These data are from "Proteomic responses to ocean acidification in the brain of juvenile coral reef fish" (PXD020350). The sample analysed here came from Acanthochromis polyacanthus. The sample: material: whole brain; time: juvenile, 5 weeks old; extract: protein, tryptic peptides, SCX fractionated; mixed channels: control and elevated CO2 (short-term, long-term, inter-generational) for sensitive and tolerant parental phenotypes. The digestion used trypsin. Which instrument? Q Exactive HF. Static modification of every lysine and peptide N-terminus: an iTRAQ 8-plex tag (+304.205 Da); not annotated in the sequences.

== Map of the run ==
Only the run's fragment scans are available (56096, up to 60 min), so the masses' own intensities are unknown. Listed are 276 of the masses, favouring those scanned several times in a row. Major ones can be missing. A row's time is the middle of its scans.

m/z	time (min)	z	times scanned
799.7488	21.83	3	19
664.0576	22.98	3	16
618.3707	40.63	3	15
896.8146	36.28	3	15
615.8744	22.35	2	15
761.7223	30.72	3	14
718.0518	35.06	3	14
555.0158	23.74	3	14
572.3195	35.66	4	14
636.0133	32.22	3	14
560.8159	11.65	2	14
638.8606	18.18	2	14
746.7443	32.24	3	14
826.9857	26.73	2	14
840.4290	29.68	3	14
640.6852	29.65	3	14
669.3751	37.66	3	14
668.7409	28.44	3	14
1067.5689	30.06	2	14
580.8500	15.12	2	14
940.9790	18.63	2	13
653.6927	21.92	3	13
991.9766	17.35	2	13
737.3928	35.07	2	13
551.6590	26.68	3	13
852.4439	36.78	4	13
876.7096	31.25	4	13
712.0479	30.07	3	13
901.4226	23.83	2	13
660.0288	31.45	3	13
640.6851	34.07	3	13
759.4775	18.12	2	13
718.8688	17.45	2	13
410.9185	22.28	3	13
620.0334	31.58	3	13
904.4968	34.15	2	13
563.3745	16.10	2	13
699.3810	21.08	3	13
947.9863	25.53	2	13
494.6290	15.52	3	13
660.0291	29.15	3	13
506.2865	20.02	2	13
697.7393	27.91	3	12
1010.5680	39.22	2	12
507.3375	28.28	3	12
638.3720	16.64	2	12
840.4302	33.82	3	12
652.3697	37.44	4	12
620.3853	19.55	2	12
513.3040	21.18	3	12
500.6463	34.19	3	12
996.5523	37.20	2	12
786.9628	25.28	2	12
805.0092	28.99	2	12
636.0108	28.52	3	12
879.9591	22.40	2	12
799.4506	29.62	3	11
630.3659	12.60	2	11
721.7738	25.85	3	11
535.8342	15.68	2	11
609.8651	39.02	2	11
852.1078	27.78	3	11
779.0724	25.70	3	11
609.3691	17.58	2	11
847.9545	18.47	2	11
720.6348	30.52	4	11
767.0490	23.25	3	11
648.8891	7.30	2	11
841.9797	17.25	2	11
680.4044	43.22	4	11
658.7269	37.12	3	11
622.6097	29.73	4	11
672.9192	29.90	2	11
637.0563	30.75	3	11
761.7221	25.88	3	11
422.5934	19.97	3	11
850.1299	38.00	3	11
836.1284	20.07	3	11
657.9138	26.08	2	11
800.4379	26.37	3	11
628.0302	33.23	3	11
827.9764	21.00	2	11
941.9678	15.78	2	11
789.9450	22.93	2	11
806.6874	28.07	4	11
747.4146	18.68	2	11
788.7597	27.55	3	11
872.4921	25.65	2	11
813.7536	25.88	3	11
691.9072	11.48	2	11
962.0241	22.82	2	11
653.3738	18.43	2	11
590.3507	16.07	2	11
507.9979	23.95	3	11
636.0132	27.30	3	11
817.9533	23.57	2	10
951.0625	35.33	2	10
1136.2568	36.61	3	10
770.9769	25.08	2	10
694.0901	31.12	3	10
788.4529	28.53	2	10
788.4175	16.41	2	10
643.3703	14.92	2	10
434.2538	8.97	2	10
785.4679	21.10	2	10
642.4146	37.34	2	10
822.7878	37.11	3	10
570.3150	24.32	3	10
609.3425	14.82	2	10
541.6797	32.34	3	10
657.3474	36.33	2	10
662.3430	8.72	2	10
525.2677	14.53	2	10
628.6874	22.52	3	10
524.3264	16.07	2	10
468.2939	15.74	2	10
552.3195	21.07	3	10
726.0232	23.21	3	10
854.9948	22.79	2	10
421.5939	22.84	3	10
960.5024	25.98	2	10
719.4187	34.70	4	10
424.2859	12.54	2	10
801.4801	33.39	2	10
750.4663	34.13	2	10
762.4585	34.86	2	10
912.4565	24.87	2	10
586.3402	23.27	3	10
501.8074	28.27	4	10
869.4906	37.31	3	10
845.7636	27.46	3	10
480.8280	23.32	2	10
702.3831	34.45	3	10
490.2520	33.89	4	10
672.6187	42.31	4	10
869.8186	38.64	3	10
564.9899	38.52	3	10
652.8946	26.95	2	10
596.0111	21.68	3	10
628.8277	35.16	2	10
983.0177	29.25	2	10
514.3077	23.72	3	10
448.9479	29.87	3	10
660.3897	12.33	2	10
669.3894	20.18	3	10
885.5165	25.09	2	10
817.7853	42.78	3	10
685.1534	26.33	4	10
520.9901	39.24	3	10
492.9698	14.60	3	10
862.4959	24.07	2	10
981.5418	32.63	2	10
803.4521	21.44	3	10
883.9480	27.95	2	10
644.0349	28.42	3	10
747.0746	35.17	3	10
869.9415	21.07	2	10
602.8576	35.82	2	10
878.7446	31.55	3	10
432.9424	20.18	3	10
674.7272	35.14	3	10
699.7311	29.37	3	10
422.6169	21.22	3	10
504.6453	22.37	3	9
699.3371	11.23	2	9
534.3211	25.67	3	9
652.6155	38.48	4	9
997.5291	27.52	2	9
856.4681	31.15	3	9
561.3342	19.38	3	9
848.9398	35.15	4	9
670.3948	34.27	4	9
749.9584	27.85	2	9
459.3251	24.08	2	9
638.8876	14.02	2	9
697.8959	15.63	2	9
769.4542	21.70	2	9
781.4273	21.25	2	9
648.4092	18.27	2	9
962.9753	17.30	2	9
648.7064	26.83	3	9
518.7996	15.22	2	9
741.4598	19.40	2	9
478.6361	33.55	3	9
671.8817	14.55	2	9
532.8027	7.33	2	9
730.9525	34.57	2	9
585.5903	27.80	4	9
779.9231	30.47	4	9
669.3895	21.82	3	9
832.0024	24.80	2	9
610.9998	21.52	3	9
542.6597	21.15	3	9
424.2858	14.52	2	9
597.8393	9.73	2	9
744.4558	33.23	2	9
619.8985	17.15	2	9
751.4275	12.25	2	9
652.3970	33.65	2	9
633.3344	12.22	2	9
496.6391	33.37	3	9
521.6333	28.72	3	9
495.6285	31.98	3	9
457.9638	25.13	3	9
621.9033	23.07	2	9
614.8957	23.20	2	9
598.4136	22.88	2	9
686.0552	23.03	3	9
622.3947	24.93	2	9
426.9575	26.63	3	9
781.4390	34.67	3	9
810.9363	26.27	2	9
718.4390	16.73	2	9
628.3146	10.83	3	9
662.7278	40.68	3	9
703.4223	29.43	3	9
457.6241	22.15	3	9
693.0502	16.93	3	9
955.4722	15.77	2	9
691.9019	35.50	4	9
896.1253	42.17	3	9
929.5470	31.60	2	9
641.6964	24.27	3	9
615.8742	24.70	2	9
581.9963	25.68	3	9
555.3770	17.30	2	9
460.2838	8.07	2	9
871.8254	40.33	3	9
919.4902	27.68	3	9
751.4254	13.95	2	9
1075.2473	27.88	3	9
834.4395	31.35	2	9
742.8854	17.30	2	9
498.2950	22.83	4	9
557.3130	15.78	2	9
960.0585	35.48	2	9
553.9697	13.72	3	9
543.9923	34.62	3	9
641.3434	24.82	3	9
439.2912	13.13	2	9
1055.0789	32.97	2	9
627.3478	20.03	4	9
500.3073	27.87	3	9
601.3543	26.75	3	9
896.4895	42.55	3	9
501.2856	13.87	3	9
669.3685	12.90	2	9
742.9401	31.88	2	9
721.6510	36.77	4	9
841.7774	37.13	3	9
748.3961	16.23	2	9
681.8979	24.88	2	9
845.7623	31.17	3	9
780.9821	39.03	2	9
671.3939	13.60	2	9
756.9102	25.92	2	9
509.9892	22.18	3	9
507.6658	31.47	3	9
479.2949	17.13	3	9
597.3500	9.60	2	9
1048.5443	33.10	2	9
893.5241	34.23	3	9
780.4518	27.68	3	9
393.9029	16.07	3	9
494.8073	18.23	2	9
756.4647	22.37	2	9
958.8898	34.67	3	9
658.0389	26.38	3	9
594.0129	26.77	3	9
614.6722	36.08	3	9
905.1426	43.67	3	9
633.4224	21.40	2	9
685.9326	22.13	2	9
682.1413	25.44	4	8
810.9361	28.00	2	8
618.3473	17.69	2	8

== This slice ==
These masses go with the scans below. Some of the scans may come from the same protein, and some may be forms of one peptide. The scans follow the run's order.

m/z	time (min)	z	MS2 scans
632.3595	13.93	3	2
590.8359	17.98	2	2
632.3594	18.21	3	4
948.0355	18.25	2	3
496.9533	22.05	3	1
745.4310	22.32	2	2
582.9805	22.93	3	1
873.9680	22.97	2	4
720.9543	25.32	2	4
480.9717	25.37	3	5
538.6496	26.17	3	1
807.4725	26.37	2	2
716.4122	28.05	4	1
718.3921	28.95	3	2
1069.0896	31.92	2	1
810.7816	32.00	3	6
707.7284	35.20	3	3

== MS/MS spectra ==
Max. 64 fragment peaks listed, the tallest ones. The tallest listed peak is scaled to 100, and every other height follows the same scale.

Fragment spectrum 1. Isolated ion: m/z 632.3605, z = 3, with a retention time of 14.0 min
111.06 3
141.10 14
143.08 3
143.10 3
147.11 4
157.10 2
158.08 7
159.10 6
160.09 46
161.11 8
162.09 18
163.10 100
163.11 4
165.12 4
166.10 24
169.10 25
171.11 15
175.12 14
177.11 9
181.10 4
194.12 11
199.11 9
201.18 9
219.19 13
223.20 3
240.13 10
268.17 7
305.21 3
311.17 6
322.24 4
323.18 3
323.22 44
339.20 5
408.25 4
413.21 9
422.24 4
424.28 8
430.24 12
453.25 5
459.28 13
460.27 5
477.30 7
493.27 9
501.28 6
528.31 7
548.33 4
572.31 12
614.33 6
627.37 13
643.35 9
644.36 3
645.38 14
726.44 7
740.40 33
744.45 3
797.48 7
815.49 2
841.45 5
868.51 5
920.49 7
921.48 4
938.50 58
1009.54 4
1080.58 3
Interpreted peaks:
175.12 y1
430.24 y4
501.28 y5
572.31 y6
643.35 y7
740.40 y8
841.45 y9
938.50 y10
1009.54 y11
1080.58 y12
477.30 b2
645.38 b4
744.45 b5
815.49 b6
413.21 y4-NH3
920.49 y10-H2O
921.48 y10-NH3
459.28 b2-H2O
627.37 b4-H2O
726.44 b5-H2O
797.48 b6-H2O
868.51 b7-H2O
240.13 internal APA
268.17 internal PAV
311.17 internal AAAP
339.20 internal APAV
305.21 cleaved tag
Possible identities:
1. TAPAVAAAPTPAAAPSAR - almost certain, 99%
From: Acetyltransferase component of pyruvate dehydrogenase complex (A0A3Q1ESQ8)

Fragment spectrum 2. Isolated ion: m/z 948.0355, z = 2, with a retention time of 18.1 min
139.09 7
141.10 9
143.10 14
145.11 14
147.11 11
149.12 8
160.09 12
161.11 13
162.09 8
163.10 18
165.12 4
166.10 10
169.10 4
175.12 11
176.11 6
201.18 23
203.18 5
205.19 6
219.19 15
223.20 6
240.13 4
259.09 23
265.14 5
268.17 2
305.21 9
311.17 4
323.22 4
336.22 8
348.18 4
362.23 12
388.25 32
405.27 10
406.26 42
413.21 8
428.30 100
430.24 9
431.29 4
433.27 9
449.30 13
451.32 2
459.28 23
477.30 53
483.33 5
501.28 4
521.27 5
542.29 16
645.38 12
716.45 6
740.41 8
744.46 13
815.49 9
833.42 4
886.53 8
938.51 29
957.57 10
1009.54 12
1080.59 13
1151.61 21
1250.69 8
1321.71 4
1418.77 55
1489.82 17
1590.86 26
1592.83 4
The same neutral mass as scan 1, in a different charge state, but 4 min later. Recurring here: scan 1's b6, y1, y4, y5, y8, y10, y11 and y12.
Interpreted peaks:
175.12 y1
430.24 y4
501.28 y5
740.41 y8
938.51 y10
1009.54 y11
1080.59 y12
1151.61 y13
1250.69 y14
1321.71 y15
1418.77 y16
1489.82 y17
406.26 b1
477.30 b2
645.38 b4
744.46 b5
815.49 b6
886.53 b7
957.57 b8
413.21 y4-NH3
459.28 b2-H2O
449.30 a2
141.10 internal AP-CO
169.10 internal AP
240.13 internal APA
268.17 internal PAV
311.17 internal AAAP
305.21 cleaved tag
Possible identities:
1. TAPAVAAAPTPAAAPSAR - almost certain, 99%
From: Acetyltransferase component of pyruvate dehydrogenase complex (A0A3Q1ESQ8)

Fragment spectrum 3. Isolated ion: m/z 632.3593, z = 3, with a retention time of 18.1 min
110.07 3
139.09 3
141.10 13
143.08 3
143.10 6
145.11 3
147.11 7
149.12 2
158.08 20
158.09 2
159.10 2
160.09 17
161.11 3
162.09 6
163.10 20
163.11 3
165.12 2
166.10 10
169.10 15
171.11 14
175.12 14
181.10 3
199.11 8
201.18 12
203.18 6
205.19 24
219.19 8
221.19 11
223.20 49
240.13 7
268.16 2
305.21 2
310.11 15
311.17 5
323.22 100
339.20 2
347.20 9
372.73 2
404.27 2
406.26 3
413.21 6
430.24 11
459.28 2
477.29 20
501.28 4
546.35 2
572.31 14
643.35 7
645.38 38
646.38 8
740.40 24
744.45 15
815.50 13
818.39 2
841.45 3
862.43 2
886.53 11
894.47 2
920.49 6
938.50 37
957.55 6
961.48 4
The same neutral mass as scan 2, at another charge and at about the same time. Recurring here: that scan's b6, b7, b8, y1, y4, y5, y8 and y10.
Interpreted peaks:
175.12 y1
430.24 y4
501.28 y5
572.31 y6
643.35 y7
740.40 y8
841.45 y9
938.50 y10
406.26 b1
477.29 b2
645.38 b4
744.45 b5
815.50 b6
886.53 b7
957.55 b8
158.09 y1-NH3
413.21 y4-NH3
920.49 y10-H2O
459.28 b2-H2O
546.35 a3
240.13 internal APA
268.16 internal PAV
311.17 internal AAAP
339.20 internal APAV
305.21 cleaved tag
Possible identities:
1. TAPAVAAAPTPAAAPSAR - almost certain, 99%
From: Acetyltransferase component of pyruvate dehydrogenase complex (A0A3Q1ESQ8)

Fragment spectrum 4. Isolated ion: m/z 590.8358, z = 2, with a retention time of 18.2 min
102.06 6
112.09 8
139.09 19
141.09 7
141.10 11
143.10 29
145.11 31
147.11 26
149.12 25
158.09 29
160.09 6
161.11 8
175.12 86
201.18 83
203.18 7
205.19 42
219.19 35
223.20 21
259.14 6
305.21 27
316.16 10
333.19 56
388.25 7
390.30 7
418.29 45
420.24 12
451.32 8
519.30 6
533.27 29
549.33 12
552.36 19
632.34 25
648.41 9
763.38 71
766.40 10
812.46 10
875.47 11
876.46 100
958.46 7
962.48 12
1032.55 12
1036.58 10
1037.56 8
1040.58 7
Interpreted peaks:
175.12 y1
333.19 y3
533.27 y5
632.34 y6
763.38 y7
418.29 b1
549.33 b2
648.41 b3
158.09 y1-NH3
259.14 y2-NH3
316.16 y3-NH3
390.30 a1
102.06 E immonium
112.09 R-NH3 immonium
305.21 cleaved tag
Possible identities:
1. IMVAEGTR - almost certain, 99%
From: Acetyltransferase component of pyruvate dehydrogenase complex (A0A3Q1ESQ8)

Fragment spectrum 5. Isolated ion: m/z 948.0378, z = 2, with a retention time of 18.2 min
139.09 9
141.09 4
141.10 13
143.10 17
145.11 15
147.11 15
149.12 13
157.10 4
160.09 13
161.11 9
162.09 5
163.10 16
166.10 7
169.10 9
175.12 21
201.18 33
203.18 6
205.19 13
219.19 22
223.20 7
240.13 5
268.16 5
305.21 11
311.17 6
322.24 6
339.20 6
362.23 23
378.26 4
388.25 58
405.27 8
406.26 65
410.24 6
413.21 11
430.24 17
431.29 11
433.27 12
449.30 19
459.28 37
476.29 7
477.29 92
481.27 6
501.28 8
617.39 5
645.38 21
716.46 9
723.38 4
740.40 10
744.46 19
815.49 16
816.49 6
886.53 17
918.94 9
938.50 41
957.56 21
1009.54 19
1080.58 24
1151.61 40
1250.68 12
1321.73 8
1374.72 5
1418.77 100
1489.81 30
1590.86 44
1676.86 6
Same neutral mass as scan 1, in a different charge state, but 4 min later. The peaks in common include scan 1's b6, y1, y4, y5, y8, y10, y11 and y12.
Interpreted peaks:
175.12 y1
430.24 y4
501.28 y5
740.40 y8
938.50 y10
1009.54 y11
1080.58 y12
1151.61 y13
1250.68 y14
1321.73 y15
1418.77 y16
1489.81 y17
406.26 b1
477.29 b2
645.38 b4
744.46 b5
815.49 b6
886.53 b7
957.56 b8
413.21 y4-NH3
723.38 y8-NH3
459.28 b2-H2O
378.26 a1
449.30 a2
716.46 a5
141.10 internal AP-CO
169.10 internal AP
240.13 internal APA
268.16 internal PAV
311.17 internal AAAP
339.20 internal APAV
410.24 internal PAVAA
481.27 internal PAVAAA
305.21 cleaved tag
Possible identities:
1. TAPAVAAAPTPAAAPSAR - almost certain, 99%
From: Acetyltransferase component of pyruvate dehydrogenase complex (A0A3Q1ESQ8)

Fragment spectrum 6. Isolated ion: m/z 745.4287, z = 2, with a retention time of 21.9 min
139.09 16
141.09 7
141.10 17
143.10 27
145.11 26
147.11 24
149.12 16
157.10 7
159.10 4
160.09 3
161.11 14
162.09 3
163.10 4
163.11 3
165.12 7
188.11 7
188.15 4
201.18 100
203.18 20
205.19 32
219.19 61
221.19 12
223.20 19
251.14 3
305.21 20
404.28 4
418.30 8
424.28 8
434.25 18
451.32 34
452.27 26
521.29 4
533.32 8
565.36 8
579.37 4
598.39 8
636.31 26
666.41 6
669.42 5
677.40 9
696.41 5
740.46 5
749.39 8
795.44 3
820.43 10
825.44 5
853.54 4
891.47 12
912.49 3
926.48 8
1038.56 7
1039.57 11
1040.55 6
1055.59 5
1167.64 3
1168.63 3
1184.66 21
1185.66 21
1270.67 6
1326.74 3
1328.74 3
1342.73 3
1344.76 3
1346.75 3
Interpreted peaks:
451.32 y1
598.39 y2
669.42 y3
740.46 y4
853.54 y5
1055.59 y7
434.25 b1
521.29 b2
636.31 b3
749.39 b4
820.43 b5
891.47 b6
305.21 cleaved tag
Possible identities:
1. ESDIAAFK via the M+1 peak - almost certain, 99%
From: Acetyltransferase component of pyruvate dehydrogenase complex (A0A3Q1ESQ8)

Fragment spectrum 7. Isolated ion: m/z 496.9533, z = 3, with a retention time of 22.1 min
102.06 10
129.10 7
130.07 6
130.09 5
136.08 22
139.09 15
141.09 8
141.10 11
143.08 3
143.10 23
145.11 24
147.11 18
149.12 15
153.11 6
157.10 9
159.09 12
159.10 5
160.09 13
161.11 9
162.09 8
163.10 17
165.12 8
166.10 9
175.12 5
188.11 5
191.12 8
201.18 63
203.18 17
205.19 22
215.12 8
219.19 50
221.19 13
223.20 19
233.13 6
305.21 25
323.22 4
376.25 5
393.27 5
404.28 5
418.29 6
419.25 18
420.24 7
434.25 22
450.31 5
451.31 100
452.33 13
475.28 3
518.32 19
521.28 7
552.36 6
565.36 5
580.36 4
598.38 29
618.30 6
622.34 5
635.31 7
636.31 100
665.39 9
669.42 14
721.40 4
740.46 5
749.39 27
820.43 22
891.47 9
Interpreted peaks:
451.31 y1
598.38 y2
669.42 y3
740.46 y4
434.25 b1
521.28 b2
636.31 b3
749.39 b4
820.43 b5
891.47 b6
618.30 b3-H2O
721.40 a4
102.06 E immonium
305.21 cleaved tag
Possible identities:
1. ESDIAAFK - almost certain, 99%
From: Acetyltransferase component of pyruvate dehydrogenase complex (A0A3Q1ESQ8)

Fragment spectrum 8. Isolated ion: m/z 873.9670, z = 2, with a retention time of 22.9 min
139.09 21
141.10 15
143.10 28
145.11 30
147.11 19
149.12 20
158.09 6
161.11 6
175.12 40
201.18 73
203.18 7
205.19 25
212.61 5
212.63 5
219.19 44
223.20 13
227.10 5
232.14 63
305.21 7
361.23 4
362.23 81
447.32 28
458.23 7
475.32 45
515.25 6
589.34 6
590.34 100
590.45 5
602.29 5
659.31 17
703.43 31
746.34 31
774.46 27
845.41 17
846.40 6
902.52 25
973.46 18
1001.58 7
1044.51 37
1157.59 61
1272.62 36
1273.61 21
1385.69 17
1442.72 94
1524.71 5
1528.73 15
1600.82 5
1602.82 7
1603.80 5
Interpreted peaks:
175.12 y1
232.14 y2
458.23 y4
515.25 y5
602.29 y6
659.31 y7
746.34 y8
845.41 y9
973.46 y10
1044.51 y11
1157.59 y12
1272.62 y13
1385.69 y14
362.23 b1
475.32 b2
590.34 b3
703.43 b4
774.46 b5
902.52 b6
1001.58 b7
158.09 y1-NH3
447.32 a2
227.10 internal PE
Possible identities:
1. GIDLAQVSGSGPEGR - almost certain, 99%
From: Acetyltransferase component of pyruvate dehydrogenase complex (A0A3Q1ESQ8)

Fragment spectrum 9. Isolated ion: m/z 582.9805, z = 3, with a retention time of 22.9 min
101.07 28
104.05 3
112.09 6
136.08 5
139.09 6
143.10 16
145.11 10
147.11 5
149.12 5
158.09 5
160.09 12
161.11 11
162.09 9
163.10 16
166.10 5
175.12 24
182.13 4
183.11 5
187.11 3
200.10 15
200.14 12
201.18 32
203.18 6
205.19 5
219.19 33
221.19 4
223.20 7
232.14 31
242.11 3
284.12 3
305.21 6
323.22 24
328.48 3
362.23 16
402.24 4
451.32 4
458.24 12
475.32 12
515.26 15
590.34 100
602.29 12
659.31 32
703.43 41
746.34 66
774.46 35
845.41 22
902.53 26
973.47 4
Same neutral mass as scan 8, at another charge and at about the same time. The peaks in common include that scan's y2, y4, y5, y6, y7, y8, y9 and y10.
Interpreted peaks:
175.12 y1
232.14 y2
458.24 y4
515.26 y5
602.29 y6
659.31 y7
746.34 y8
845.41 y9
973.47 y10
362.23 b1
475.32 b2
590.34 b3
703.43 b4
774.46 b5
902.53 b6
158.09 y1-NH3
187.11 internal VS
200.10 internal AQ
242.11 internal SGP
284.12 internal GPE
101.07 Q immonium
112.09 R-NH3 immonium
305.21 cleaved tag
Possible identities:
1. GIDLAQVSGSGPEGR - almost certain, 99%
From: Acetyltransferase component of pyruvate dehydrogenase complex (A0A3Q1ESQ8)

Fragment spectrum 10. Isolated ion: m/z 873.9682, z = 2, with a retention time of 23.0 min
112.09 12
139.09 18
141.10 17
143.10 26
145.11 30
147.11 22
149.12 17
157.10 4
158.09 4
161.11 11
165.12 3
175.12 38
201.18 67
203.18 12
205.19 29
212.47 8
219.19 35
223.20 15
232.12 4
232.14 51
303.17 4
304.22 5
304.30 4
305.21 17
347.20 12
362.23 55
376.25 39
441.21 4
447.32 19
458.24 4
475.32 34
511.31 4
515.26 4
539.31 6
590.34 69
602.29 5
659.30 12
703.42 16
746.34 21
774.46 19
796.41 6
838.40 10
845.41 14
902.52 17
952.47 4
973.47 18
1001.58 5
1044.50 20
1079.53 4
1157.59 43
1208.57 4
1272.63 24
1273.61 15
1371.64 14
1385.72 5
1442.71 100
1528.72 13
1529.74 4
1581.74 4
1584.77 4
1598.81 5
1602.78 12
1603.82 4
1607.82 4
The same neutral mass as scan 9, at another charge and at about the same time. Recurring here: scan 9's y2, y4, y5, y6, y7, y8, y9 and y10.
Interpreted peaks:
175.12 y1
232.14 y2
458.24 y4
515.26 y5
602.29 y6
659.30 y7
746.34 y8
845.41 y9
973.47 y10
1044.50 y11
1157.59 y12
1272.63 y13
1385.72 y14
362.23 b1
475.32 b2
590.34 b3
703.42 b4
774.46 b5
902.52 b6
1001.58 b7
158.09 y1-NH3
441.21 y4-NH3
447.32 a2
112.09 R-NH3 immonium
Possible identities:
1. GIDLAQVSGSGPEGR - almost certain, 99%
From: Acetyltransferase component of pyruvate dehydrogenase complex (A0A3Q1ESQ8)

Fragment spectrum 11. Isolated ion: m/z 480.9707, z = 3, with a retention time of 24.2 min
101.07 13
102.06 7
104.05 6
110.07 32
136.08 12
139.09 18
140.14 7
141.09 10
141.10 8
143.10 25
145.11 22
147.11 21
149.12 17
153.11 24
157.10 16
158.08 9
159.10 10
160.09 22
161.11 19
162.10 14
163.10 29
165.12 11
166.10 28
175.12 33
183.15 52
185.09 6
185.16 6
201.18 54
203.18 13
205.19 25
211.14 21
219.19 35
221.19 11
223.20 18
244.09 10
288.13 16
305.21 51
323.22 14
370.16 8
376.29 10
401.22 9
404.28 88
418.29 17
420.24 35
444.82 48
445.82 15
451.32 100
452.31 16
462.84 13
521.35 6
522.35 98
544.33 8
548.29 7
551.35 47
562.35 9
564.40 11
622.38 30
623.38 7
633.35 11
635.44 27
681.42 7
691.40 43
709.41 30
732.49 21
Interpreted peaks:
451.32 y1
522.35 y2
635.44 y3
732.49 y4
404.28 b1
551.35 b2
622.38 b3
709.41 b4
691.40 b4-H2O
376.29 a1
681.42 a4
305.21 cleaved tag
Possible identities:
1. VFASPLAK - almost certain, 99%
From: Acetyltransferase component of pyruvate dehydrogenase complex (A0A3Q1ESQ8)

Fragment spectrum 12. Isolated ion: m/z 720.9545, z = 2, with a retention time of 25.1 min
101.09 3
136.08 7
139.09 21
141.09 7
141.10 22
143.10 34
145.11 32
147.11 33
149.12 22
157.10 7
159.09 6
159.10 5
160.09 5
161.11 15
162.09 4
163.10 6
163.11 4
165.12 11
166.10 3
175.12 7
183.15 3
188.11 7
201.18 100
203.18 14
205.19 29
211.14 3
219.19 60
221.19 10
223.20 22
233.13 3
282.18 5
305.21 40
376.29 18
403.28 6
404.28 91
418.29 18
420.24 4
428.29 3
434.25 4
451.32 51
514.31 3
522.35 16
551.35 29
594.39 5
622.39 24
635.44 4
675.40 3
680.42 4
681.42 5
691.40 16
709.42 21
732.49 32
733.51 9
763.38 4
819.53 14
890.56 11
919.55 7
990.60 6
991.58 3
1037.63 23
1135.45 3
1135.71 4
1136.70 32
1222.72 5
The same neutral mass as scan 11, at another charge. The peaks in common include scan 11's b1, b2, b3, b4, y1, y2, y3 and y4.
Interpreted peaks:
451.32 y1
522.35 y2
635.44 y3
732.49 y4
819.53 y5
890.56 y6
1037.63 y7
404.28 b1
551.35 b2
622.39 b3
709.42 b4
919.55 b6
990.60 b7
691.40 b4-H2O
376.29 a1
594.39 a3
681.42 a4
282.18 internal PLA
305.21 cleaved tag
Possible identities:
1. VFASPLAK - almost certain, 99%
From: Acetyltransferase component of pyruvate dehydrogenase complex (A0A3Q1ESQ8)

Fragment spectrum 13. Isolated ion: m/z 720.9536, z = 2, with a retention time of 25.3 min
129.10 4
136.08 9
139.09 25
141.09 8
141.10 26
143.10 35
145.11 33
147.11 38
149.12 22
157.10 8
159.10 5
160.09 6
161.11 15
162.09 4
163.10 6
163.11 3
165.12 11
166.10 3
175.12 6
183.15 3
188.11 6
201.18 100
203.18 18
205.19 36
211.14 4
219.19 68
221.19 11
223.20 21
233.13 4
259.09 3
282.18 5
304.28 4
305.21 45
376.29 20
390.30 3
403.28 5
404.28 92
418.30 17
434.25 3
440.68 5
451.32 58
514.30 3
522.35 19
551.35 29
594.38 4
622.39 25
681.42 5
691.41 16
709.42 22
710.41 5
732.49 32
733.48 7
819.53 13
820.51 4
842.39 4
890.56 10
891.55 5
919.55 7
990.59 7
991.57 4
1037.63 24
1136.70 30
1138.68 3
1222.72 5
The same precursor as scan 12 and at about the same time. Recurring here: that scan's b6, b7, y1, y2, y4, y5, y6 and y7.
Interpreted peaks:
451.32 y1
522.35 y2
732.49 y4
819.53 y5
890.56 y6
1037.63 y7
404.28 b1
551.35 b2
622.39 b3
709.42 b4
919.55 b6
990.59 b7
691.41 b4-H2O
376.29 a1
681.42 a4
282.18 internal PLA
305.21 cleaved tag
Possible identities:
1. VFASPLAK - almost certain, 99%
From: Acetyltransferase component of pyruvate dehydrogenase complex (A0A3Q1ESQ8)

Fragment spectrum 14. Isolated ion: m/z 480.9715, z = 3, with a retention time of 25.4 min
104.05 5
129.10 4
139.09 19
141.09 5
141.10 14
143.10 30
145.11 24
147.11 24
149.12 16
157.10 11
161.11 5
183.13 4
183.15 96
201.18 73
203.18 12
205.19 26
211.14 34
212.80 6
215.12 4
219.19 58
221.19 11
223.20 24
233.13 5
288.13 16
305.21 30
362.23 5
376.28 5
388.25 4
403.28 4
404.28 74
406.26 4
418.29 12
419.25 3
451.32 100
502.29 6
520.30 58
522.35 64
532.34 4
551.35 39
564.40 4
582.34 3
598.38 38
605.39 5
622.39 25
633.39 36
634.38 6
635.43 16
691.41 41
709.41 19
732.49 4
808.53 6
The same neutral mass as scan 13, in a different charge state and at about the same time. Shared peaks include that scan's b1, b2, b3, b4, y1, y2 and y4.
Interpreted peaks:
451.32 y1
522.35 y2
635.43 y3
732.49 y4
404.28 b1
551.35 b2
622.39 b3
709.41 b4
691.41 b4-H2O
376.28 a1
305.21 cleaved tag
Possible identities:
1. VFASPLAK - almost certain, 99%
From: Acetyltransferase component of pyruvate dehydrogenase complex (A0A3Q1ESQ8)

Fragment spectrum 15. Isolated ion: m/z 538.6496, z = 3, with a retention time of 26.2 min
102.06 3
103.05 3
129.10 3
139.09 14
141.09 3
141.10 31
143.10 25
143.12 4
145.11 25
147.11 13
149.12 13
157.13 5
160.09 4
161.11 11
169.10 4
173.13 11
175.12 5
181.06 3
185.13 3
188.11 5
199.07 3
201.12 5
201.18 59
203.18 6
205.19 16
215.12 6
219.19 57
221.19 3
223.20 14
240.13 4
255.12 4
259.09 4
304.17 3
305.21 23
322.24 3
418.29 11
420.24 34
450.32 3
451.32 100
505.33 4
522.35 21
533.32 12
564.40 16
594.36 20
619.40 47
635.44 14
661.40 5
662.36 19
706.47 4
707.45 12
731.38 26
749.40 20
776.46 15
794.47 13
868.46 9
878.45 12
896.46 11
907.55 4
Interpreted peaks:
451.32 y1
522.35 y2
619.40 y3
420.24 b1
533.32 b2
662.36 b3
749.40 b4
896.46 b5
731.38 b4-H2O
878.45 b5-H2O
505.33 a2
868.46 a5
102.06 E immonium
305.21 cleaved tag
Possible identities:
1. DIESFVPAK - almost certain, 99%
From: Acetyltransferase component of pyruvate dehydrogenase complex (A0A3Q1ESQ8)

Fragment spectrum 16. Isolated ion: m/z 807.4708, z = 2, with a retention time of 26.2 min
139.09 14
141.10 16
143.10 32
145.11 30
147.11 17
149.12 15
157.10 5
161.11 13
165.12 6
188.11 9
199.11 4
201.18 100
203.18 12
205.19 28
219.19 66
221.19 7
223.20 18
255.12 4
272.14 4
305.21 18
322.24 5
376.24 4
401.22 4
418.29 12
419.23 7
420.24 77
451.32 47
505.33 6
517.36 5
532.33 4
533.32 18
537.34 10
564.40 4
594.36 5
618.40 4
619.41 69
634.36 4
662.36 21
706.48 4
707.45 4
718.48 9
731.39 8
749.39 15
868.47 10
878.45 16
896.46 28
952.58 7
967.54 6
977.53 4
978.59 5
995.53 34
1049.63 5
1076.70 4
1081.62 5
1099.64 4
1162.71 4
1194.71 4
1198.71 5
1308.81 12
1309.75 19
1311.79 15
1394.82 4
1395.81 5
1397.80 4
Same neutral mass as scan 15, in a different charge state and at about the same time. The peaks in common include scan 15's b1, b2, b3, b4, b5, y1 and y3.
Interpreted peaks:
451.32 y1
619.41 y3
718.48 y4
952.58 y6
1081.62 y7
1194.71 y8
420.24 b1
533.32 b2
662.36 b3
749.39 b4
896.46 b5
995.53 b6
731.39 b4-H2O
878.45 b5-H2O
505.33 a2
634.36 a3
868.47 a5
967.54 a6
305.21 cleaved tag
Possible identities:
1. DIESFVPAK - almost certain, 99%
From: Acetyltransferase component of pyruvate dehydrogenase complex (A0A3Q1ESQ8)

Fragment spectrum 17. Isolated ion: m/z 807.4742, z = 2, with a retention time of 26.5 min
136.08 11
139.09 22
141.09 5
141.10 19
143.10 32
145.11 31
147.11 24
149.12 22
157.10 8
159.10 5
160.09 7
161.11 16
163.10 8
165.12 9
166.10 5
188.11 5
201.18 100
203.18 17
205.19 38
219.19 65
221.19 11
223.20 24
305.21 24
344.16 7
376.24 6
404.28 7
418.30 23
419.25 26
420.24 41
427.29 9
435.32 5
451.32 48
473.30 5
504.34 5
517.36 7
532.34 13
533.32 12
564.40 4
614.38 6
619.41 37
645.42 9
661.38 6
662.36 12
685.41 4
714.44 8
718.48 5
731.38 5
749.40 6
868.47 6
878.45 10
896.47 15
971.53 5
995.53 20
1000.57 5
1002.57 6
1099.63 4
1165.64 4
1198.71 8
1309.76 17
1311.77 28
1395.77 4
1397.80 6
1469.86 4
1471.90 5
Same precursor as scan 16 and at about the same time. Shared peaks include scan 16's b2, b3, b4, b5, b6, y1, y3 and y4.
Interpreted peaks:
451.32 y1
619.41 y3
718.48 y4
420.24 b1
533.32 b2
662.36 b3
749.40 b4
896.47 b5
995.53 b6
504.34 y2-H2O
731.38 b4-H2O
878.45 b5-H2O
868.47 a5
305.21 cleaved tag
Possible identities:
1. DIESFVPAK - almost certain, 99%
From: Acetyltransferase component of pyruvate dehydrogenase complex (A0A3Q1ESQ8)

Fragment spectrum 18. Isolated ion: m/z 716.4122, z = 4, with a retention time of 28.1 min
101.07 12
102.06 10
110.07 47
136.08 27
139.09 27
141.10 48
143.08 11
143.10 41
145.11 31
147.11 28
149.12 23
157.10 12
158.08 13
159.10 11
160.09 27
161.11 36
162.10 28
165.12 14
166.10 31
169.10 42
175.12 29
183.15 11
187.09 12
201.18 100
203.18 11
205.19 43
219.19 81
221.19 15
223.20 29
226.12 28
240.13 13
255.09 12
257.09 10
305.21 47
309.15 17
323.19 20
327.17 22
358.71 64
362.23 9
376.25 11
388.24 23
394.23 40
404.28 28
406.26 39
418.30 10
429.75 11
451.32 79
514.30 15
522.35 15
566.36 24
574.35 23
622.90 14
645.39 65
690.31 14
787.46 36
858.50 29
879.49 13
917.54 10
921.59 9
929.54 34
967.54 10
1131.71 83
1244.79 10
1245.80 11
Interpreted peaks:
451.32 y1
921.59 y5
1131.71 y7
566.36 y7(2+)
1244.79 y8
622.90 y8(2+)
967.54 y15(2+)
406.26 b1
574.35 b3
645.39 b4
787.46 b6
858.50 b7
929.54 b8
226.12 internal PAG
240.13 internal PAA
327.17 internal PAGT
305.21 cleaved tag
1245.80 y8+i
Possible identities:
1. TPAAAAAAPAGTFTDIPISNIRK - highly likely, 90%
From: Acetyltransferase component of pyruvate dehydrogenase complex (A0A3Q1ESQ8)

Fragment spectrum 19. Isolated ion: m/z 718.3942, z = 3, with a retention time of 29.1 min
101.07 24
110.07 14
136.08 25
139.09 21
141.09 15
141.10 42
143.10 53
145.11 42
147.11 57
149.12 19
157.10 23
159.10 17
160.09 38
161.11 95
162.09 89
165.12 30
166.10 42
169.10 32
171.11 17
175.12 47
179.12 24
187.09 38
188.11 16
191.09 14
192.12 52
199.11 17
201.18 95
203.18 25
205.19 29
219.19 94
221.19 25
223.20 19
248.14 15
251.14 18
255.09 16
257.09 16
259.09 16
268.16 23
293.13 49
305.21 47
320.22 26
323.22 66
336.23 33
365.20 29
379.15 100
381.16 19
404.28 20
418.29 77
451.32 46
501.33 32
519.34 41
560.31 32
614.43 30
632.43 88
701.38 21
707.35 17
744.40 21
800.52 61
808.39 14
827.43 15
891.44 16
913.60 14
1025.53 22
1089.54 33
Interpreted peaks:
175.12 y1
560.31 y5
707.35 y6
808.39 y7
418.29 b1
519.34 b2
632.43 b3
800.52 b5
913.60 b6
744.40 y7-CH4SO
891.44 y8-CH4SO
1089.54 y10-CH4SO
501.33 b2-H2O
101.07 Q immonium
305.21 cleaved tag
Possible identities:
1. ITLPALSPTM[+15.9949]TM[+15.9949]GTVQR - almost certain, 99%
From: Acetyltransferase component of pyruvate dehydrogenase complex (A0A3Q1ESQ8)

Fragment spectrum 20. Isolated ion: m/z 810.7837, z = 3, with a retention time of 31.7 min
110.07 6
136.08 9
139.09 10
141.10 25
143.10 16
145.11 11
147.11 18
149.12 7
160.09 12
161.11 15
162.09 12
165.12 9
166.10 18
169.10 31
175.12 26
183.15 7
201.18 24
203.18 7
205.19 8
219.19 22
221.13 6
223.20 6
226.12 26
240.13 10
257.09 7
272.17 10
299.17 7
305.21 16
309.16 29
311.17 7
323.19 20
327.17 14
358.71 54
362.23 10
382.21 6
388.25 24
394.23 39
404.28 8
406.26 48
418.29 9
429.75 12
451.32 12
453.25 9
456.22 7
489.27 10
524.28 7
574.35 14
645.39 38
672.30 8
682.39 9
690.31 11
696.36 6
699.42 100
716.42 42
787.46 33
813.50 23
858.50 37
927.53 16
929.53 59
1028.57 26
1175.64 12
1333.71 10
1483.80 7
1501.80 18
Relative to scan 18, the neutral mass is about 432.29 Da lighter. The peaks in common include scan 18's b1, b3, b4, b6, b7 and b8. Shifted by that mass: that scan's y7 to 699.42 (y6 here).
Interpreted peaks:
175.12 y1
489.27 y4
699.42 y6
927.53 y8
1028.57 y9
1175.64 y10
1333.71 y12
1501.80 y14
406.26 b1
574.35 b3
645.39 b4
716.42 b5
787.46 b6
858.50 b7
929.53 b8
682.39 y6-NH3
1483.80 y14-H2O
141.10 internal PA-CO
169.10 internal PA
226.12 internal PAG
240.13 internal PAA
311.17 internal PAAA
327.17 internal PAGT
382.21 internal PAAAA
453.25 internal PAAAAA
305.21 cleaved tag
Possible identities:
1. TPAAAAAAPAGTFTDIPISNIR - almost certain, 99%
From: Acetyltransferase component of pyruvate dehydrogenase complex (A0A3Q1ESQ8)

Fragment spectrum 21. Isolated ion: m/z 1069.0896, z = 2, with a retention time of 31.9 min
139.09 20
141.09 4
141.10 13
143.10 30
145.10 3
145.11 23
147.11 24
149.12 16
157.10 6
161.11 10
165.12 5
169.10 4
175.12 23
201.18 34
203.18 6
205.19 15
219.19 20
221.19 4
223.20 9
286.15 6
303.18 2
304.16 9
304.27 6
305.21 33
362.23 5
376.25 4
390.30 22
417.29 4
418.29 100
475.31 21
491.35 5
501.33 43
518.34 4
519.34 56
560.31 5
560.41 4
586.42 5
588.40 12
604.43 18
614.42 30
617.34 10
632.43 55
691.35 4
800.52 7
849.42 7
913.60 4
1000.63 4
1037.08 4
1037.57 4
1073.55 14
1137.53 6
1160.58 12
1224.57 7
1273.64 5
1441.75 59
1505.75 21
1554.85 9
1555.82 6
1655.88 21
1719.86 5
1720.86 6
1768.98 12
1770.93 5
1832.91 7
Relative to scan 19, the neutral mass is about 16.00 Da lighter. Shared peaks include that scan's b1, b2, b3, b5, b6, y1 and y5. Moved by the same mass: scan 19's y6 to 691.35.
Interpreted peaks:
175.12 y1
303.18 y2
560.31 y5
691.35 y6
1137.53 y10
1224.57 y11
1505.75 y14
1719.86 y16
418.29 b1
519.34 b2
632.43 b3
800.52 b5
913.60 b6
1000.63 b7
286.15 y2-NH3
1160.58 y11-CH4SO
1273.64 y12-CH4SO
1441.75 y14-CH4SO
1655.88 y16-CH4SO
501.33 b2-H2O
614.42 b3-H2O
390.30 a1
491.35 a2
604.43 a3
1037.08 prec-CH4SO(2+)
141.10 internal PA-CO
169.10 internal PA
305.21 cleaved tag
1720.86 y16+i
Possible identities:
1. ITLPALSPTM[+15.9949]TMGTVQR - highly likely, 95%
From: Acetyltransferase component of pyruvate dehydrogenase complex (A0A3Q1ESQ8)

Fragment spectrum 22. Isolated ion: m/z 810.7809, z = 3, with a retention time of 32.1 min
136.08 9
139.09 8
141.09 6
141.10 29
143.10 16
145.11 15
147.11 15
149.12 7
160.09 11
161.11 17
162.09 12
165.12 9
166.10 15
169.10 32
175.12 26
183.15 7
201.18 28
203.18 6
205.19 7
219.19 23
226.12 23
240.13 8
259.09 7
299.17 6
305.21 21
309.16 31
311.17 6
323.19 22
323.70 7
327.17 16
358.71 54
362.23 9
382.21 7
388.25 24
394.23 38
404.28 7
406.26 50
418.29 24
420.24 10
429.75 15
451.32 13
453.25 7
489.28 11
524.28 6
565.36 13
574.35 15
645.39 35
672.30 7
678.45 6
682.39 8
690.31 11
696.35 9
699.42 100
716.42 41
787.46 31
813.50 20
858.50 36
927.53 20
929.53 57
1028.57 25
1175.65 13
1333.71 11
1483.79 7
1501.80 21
The same precursor as scan 20 and at about the same time. Shared peaks include that scan's y1, y4, y6, y8, y9, y10, y12 and y14.
Interpreted peaks:
175.12 y1
489.28 y4
699.42 y6
927.53 y8
1028.57 y9
1175.65 y10
1333.71 y12
1501.80 y14
406.26 b1
574.35 b3
645.39 b4
716.42 b5
787.46 b6
858.50 b7
929.53 b8
682.39 y6-NH3
1483.79 y14-H2O
141.10 internal PA-CO
169.10 internal PA
226.12 internal PAG
240.13 internal PAA
311.17 internal PAAA
327.17 internal PAGT
382.21 internal PAAAA
453.25 internal PAAAAA
305.21 cleaved tag
Possible identities:
1. TPAAAAAAPAGTFTDIPISNIR - almost certain, 99%
From: Acetyltransferase component of pyruvate dehydrogenase complex (A0A3Q1ESQ8)

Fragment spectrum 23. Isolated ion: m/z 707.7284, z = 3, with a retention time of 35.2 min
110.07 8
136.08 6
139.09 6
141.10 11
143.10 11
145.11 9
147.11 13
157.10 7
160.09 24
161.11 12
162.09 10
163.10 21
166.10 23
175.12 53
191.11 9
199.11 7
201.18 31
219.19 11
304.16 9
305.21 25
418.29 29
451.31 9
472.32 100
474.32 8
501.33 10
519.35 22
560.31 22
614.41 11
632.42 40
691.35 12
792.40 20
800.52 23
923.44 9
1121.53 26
Against scan 21, the neutral mass is about 16.00 Da lighter. Recurring here: that scan's b1, b2, b3, b5, y1, y5 and y6. Moved by the same mass: scan 21's y10 to 1121.53.
Interpreted peaks:
175.12 y1
560.31 y5
691.35 y6
792.40 y7
923.44 y8
1121.53 y10
418.29 b1
519.35 b2
632.42 b3
800.52 b5
501.33 b2-H2O
614.41 b3-H2O
199.11 internal PT
305.21 cleaved tag
Possible identities:
1. ITLPALSPTMTMGTVQR - almost certain, 99%
From: Acetyltransferase component of pyruvate dehydrogenase complex (A0A3Q1ESQ8)

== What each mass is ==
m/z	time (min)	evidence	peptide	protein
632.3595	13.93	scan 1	TAPAVAAAPTPAAAPSAR	Acetyltransferase component of pyruvate dehydrogenase complex (A0A3Q1ESQ8)
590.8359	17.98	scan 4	IMVAEGTR	Acetyltransferase component of pyruvate dehydrogenase complex (A0A3Q1ESQ8)
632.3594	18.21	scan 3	TAPAVAAAPTPAAAPSAR	Acetyltransferase component of pyruvate dehydrogenase complex (A0A3Q1ESQ8)
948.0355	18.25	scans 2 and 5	TAPAVAAAPTPAAAPSAR	Acetyltransferase component of pyruvate dehydrogenase complex (A0A3Q1ESQ8)
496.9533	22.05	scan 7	ESDIAAFK	Acetyltransferase component of pyruvate dehydrogenase complex (A0A3Q1ESQ8)
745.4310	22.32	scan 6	ESDIAAFK via the M+1 peak	Acetyltransferase component of pyruvate dehydrogenase complex (A0A3Q1ESQ8)
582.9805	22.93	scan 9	GIDLAQVSGSGPEGR	Acetyltransferase component of pyruvate dehydrogenase complex (A0A3Q1ESQ8)
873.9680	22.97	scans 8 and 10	GIDLAQVSGSGPEGR	Acetyltransferase component of pyruvate dehydrogenase complex (A0A3Q1ESQ8)
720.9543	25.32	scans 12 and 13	VFASPLAK	Acetyltransferase component of pyruvate dehydrogenase complex (A0A3Q1ESQ8)
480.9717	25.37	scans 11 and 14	VFASPLAK	Acetyltransferase component of pyruvate dehydrogenase complex (A0A3Q1ESQ8)
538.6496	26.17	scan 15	DIESFVPAK	Acetyltransferase component of pyruvate dehydrogenase complex (A0A3Q1ESQ8)
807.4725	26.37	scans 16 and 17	DIESFVPAK	Acetyltransferase component of pyruvate dehydrogenase complex (A0A3Q1ESQ8)
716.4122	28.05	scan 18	TPAAAAAAPAGTFTDIPISNIRK	Acetyltransferase component of pyruvate dehydrogenase complex (A0A3Q1ESQ8)
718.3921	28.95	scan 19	ITLPALSPTM[+15.9949]TM[+15.9949]GTVQR	Acetyltransferase component of pyruvate dehydrogenase complex (A0A3Q1ESQ8)
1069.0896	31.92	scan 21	ITLPALSPTM[+15.9949]TMGTVQR	Acetyltransferase component of pyruvate dehydrogenase complex (A0A3Q1ESQ8)
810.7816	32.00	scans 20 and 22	TPAAAAAAPAGTFTDIPISNIR	Acetyltransferase component of pyruvate dehydrogenase complex (A0A3Q1ESQ8)
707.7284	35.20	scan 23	ITLPALSPTMTMGTVQR	Acetyltransferase component of pyruvate dehydrogenase complex (A0A3Q1ESQ8)

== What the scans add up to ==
- Scans 1, 2, 3, 4, 5, 6, 7, 8, 9, 10, 11, 12, 13, 14, 15, 16, 17, 18, 19, 20, 21, 22 and 23: 9 peptides of Acetyltransferase component of pyruvate dehydrogenase complex (A0A3Q1ESQ8). These scans cover residues 216-232, 270-277, 292-299, 346-353, 360-374 and 379-428 of its 646 residues.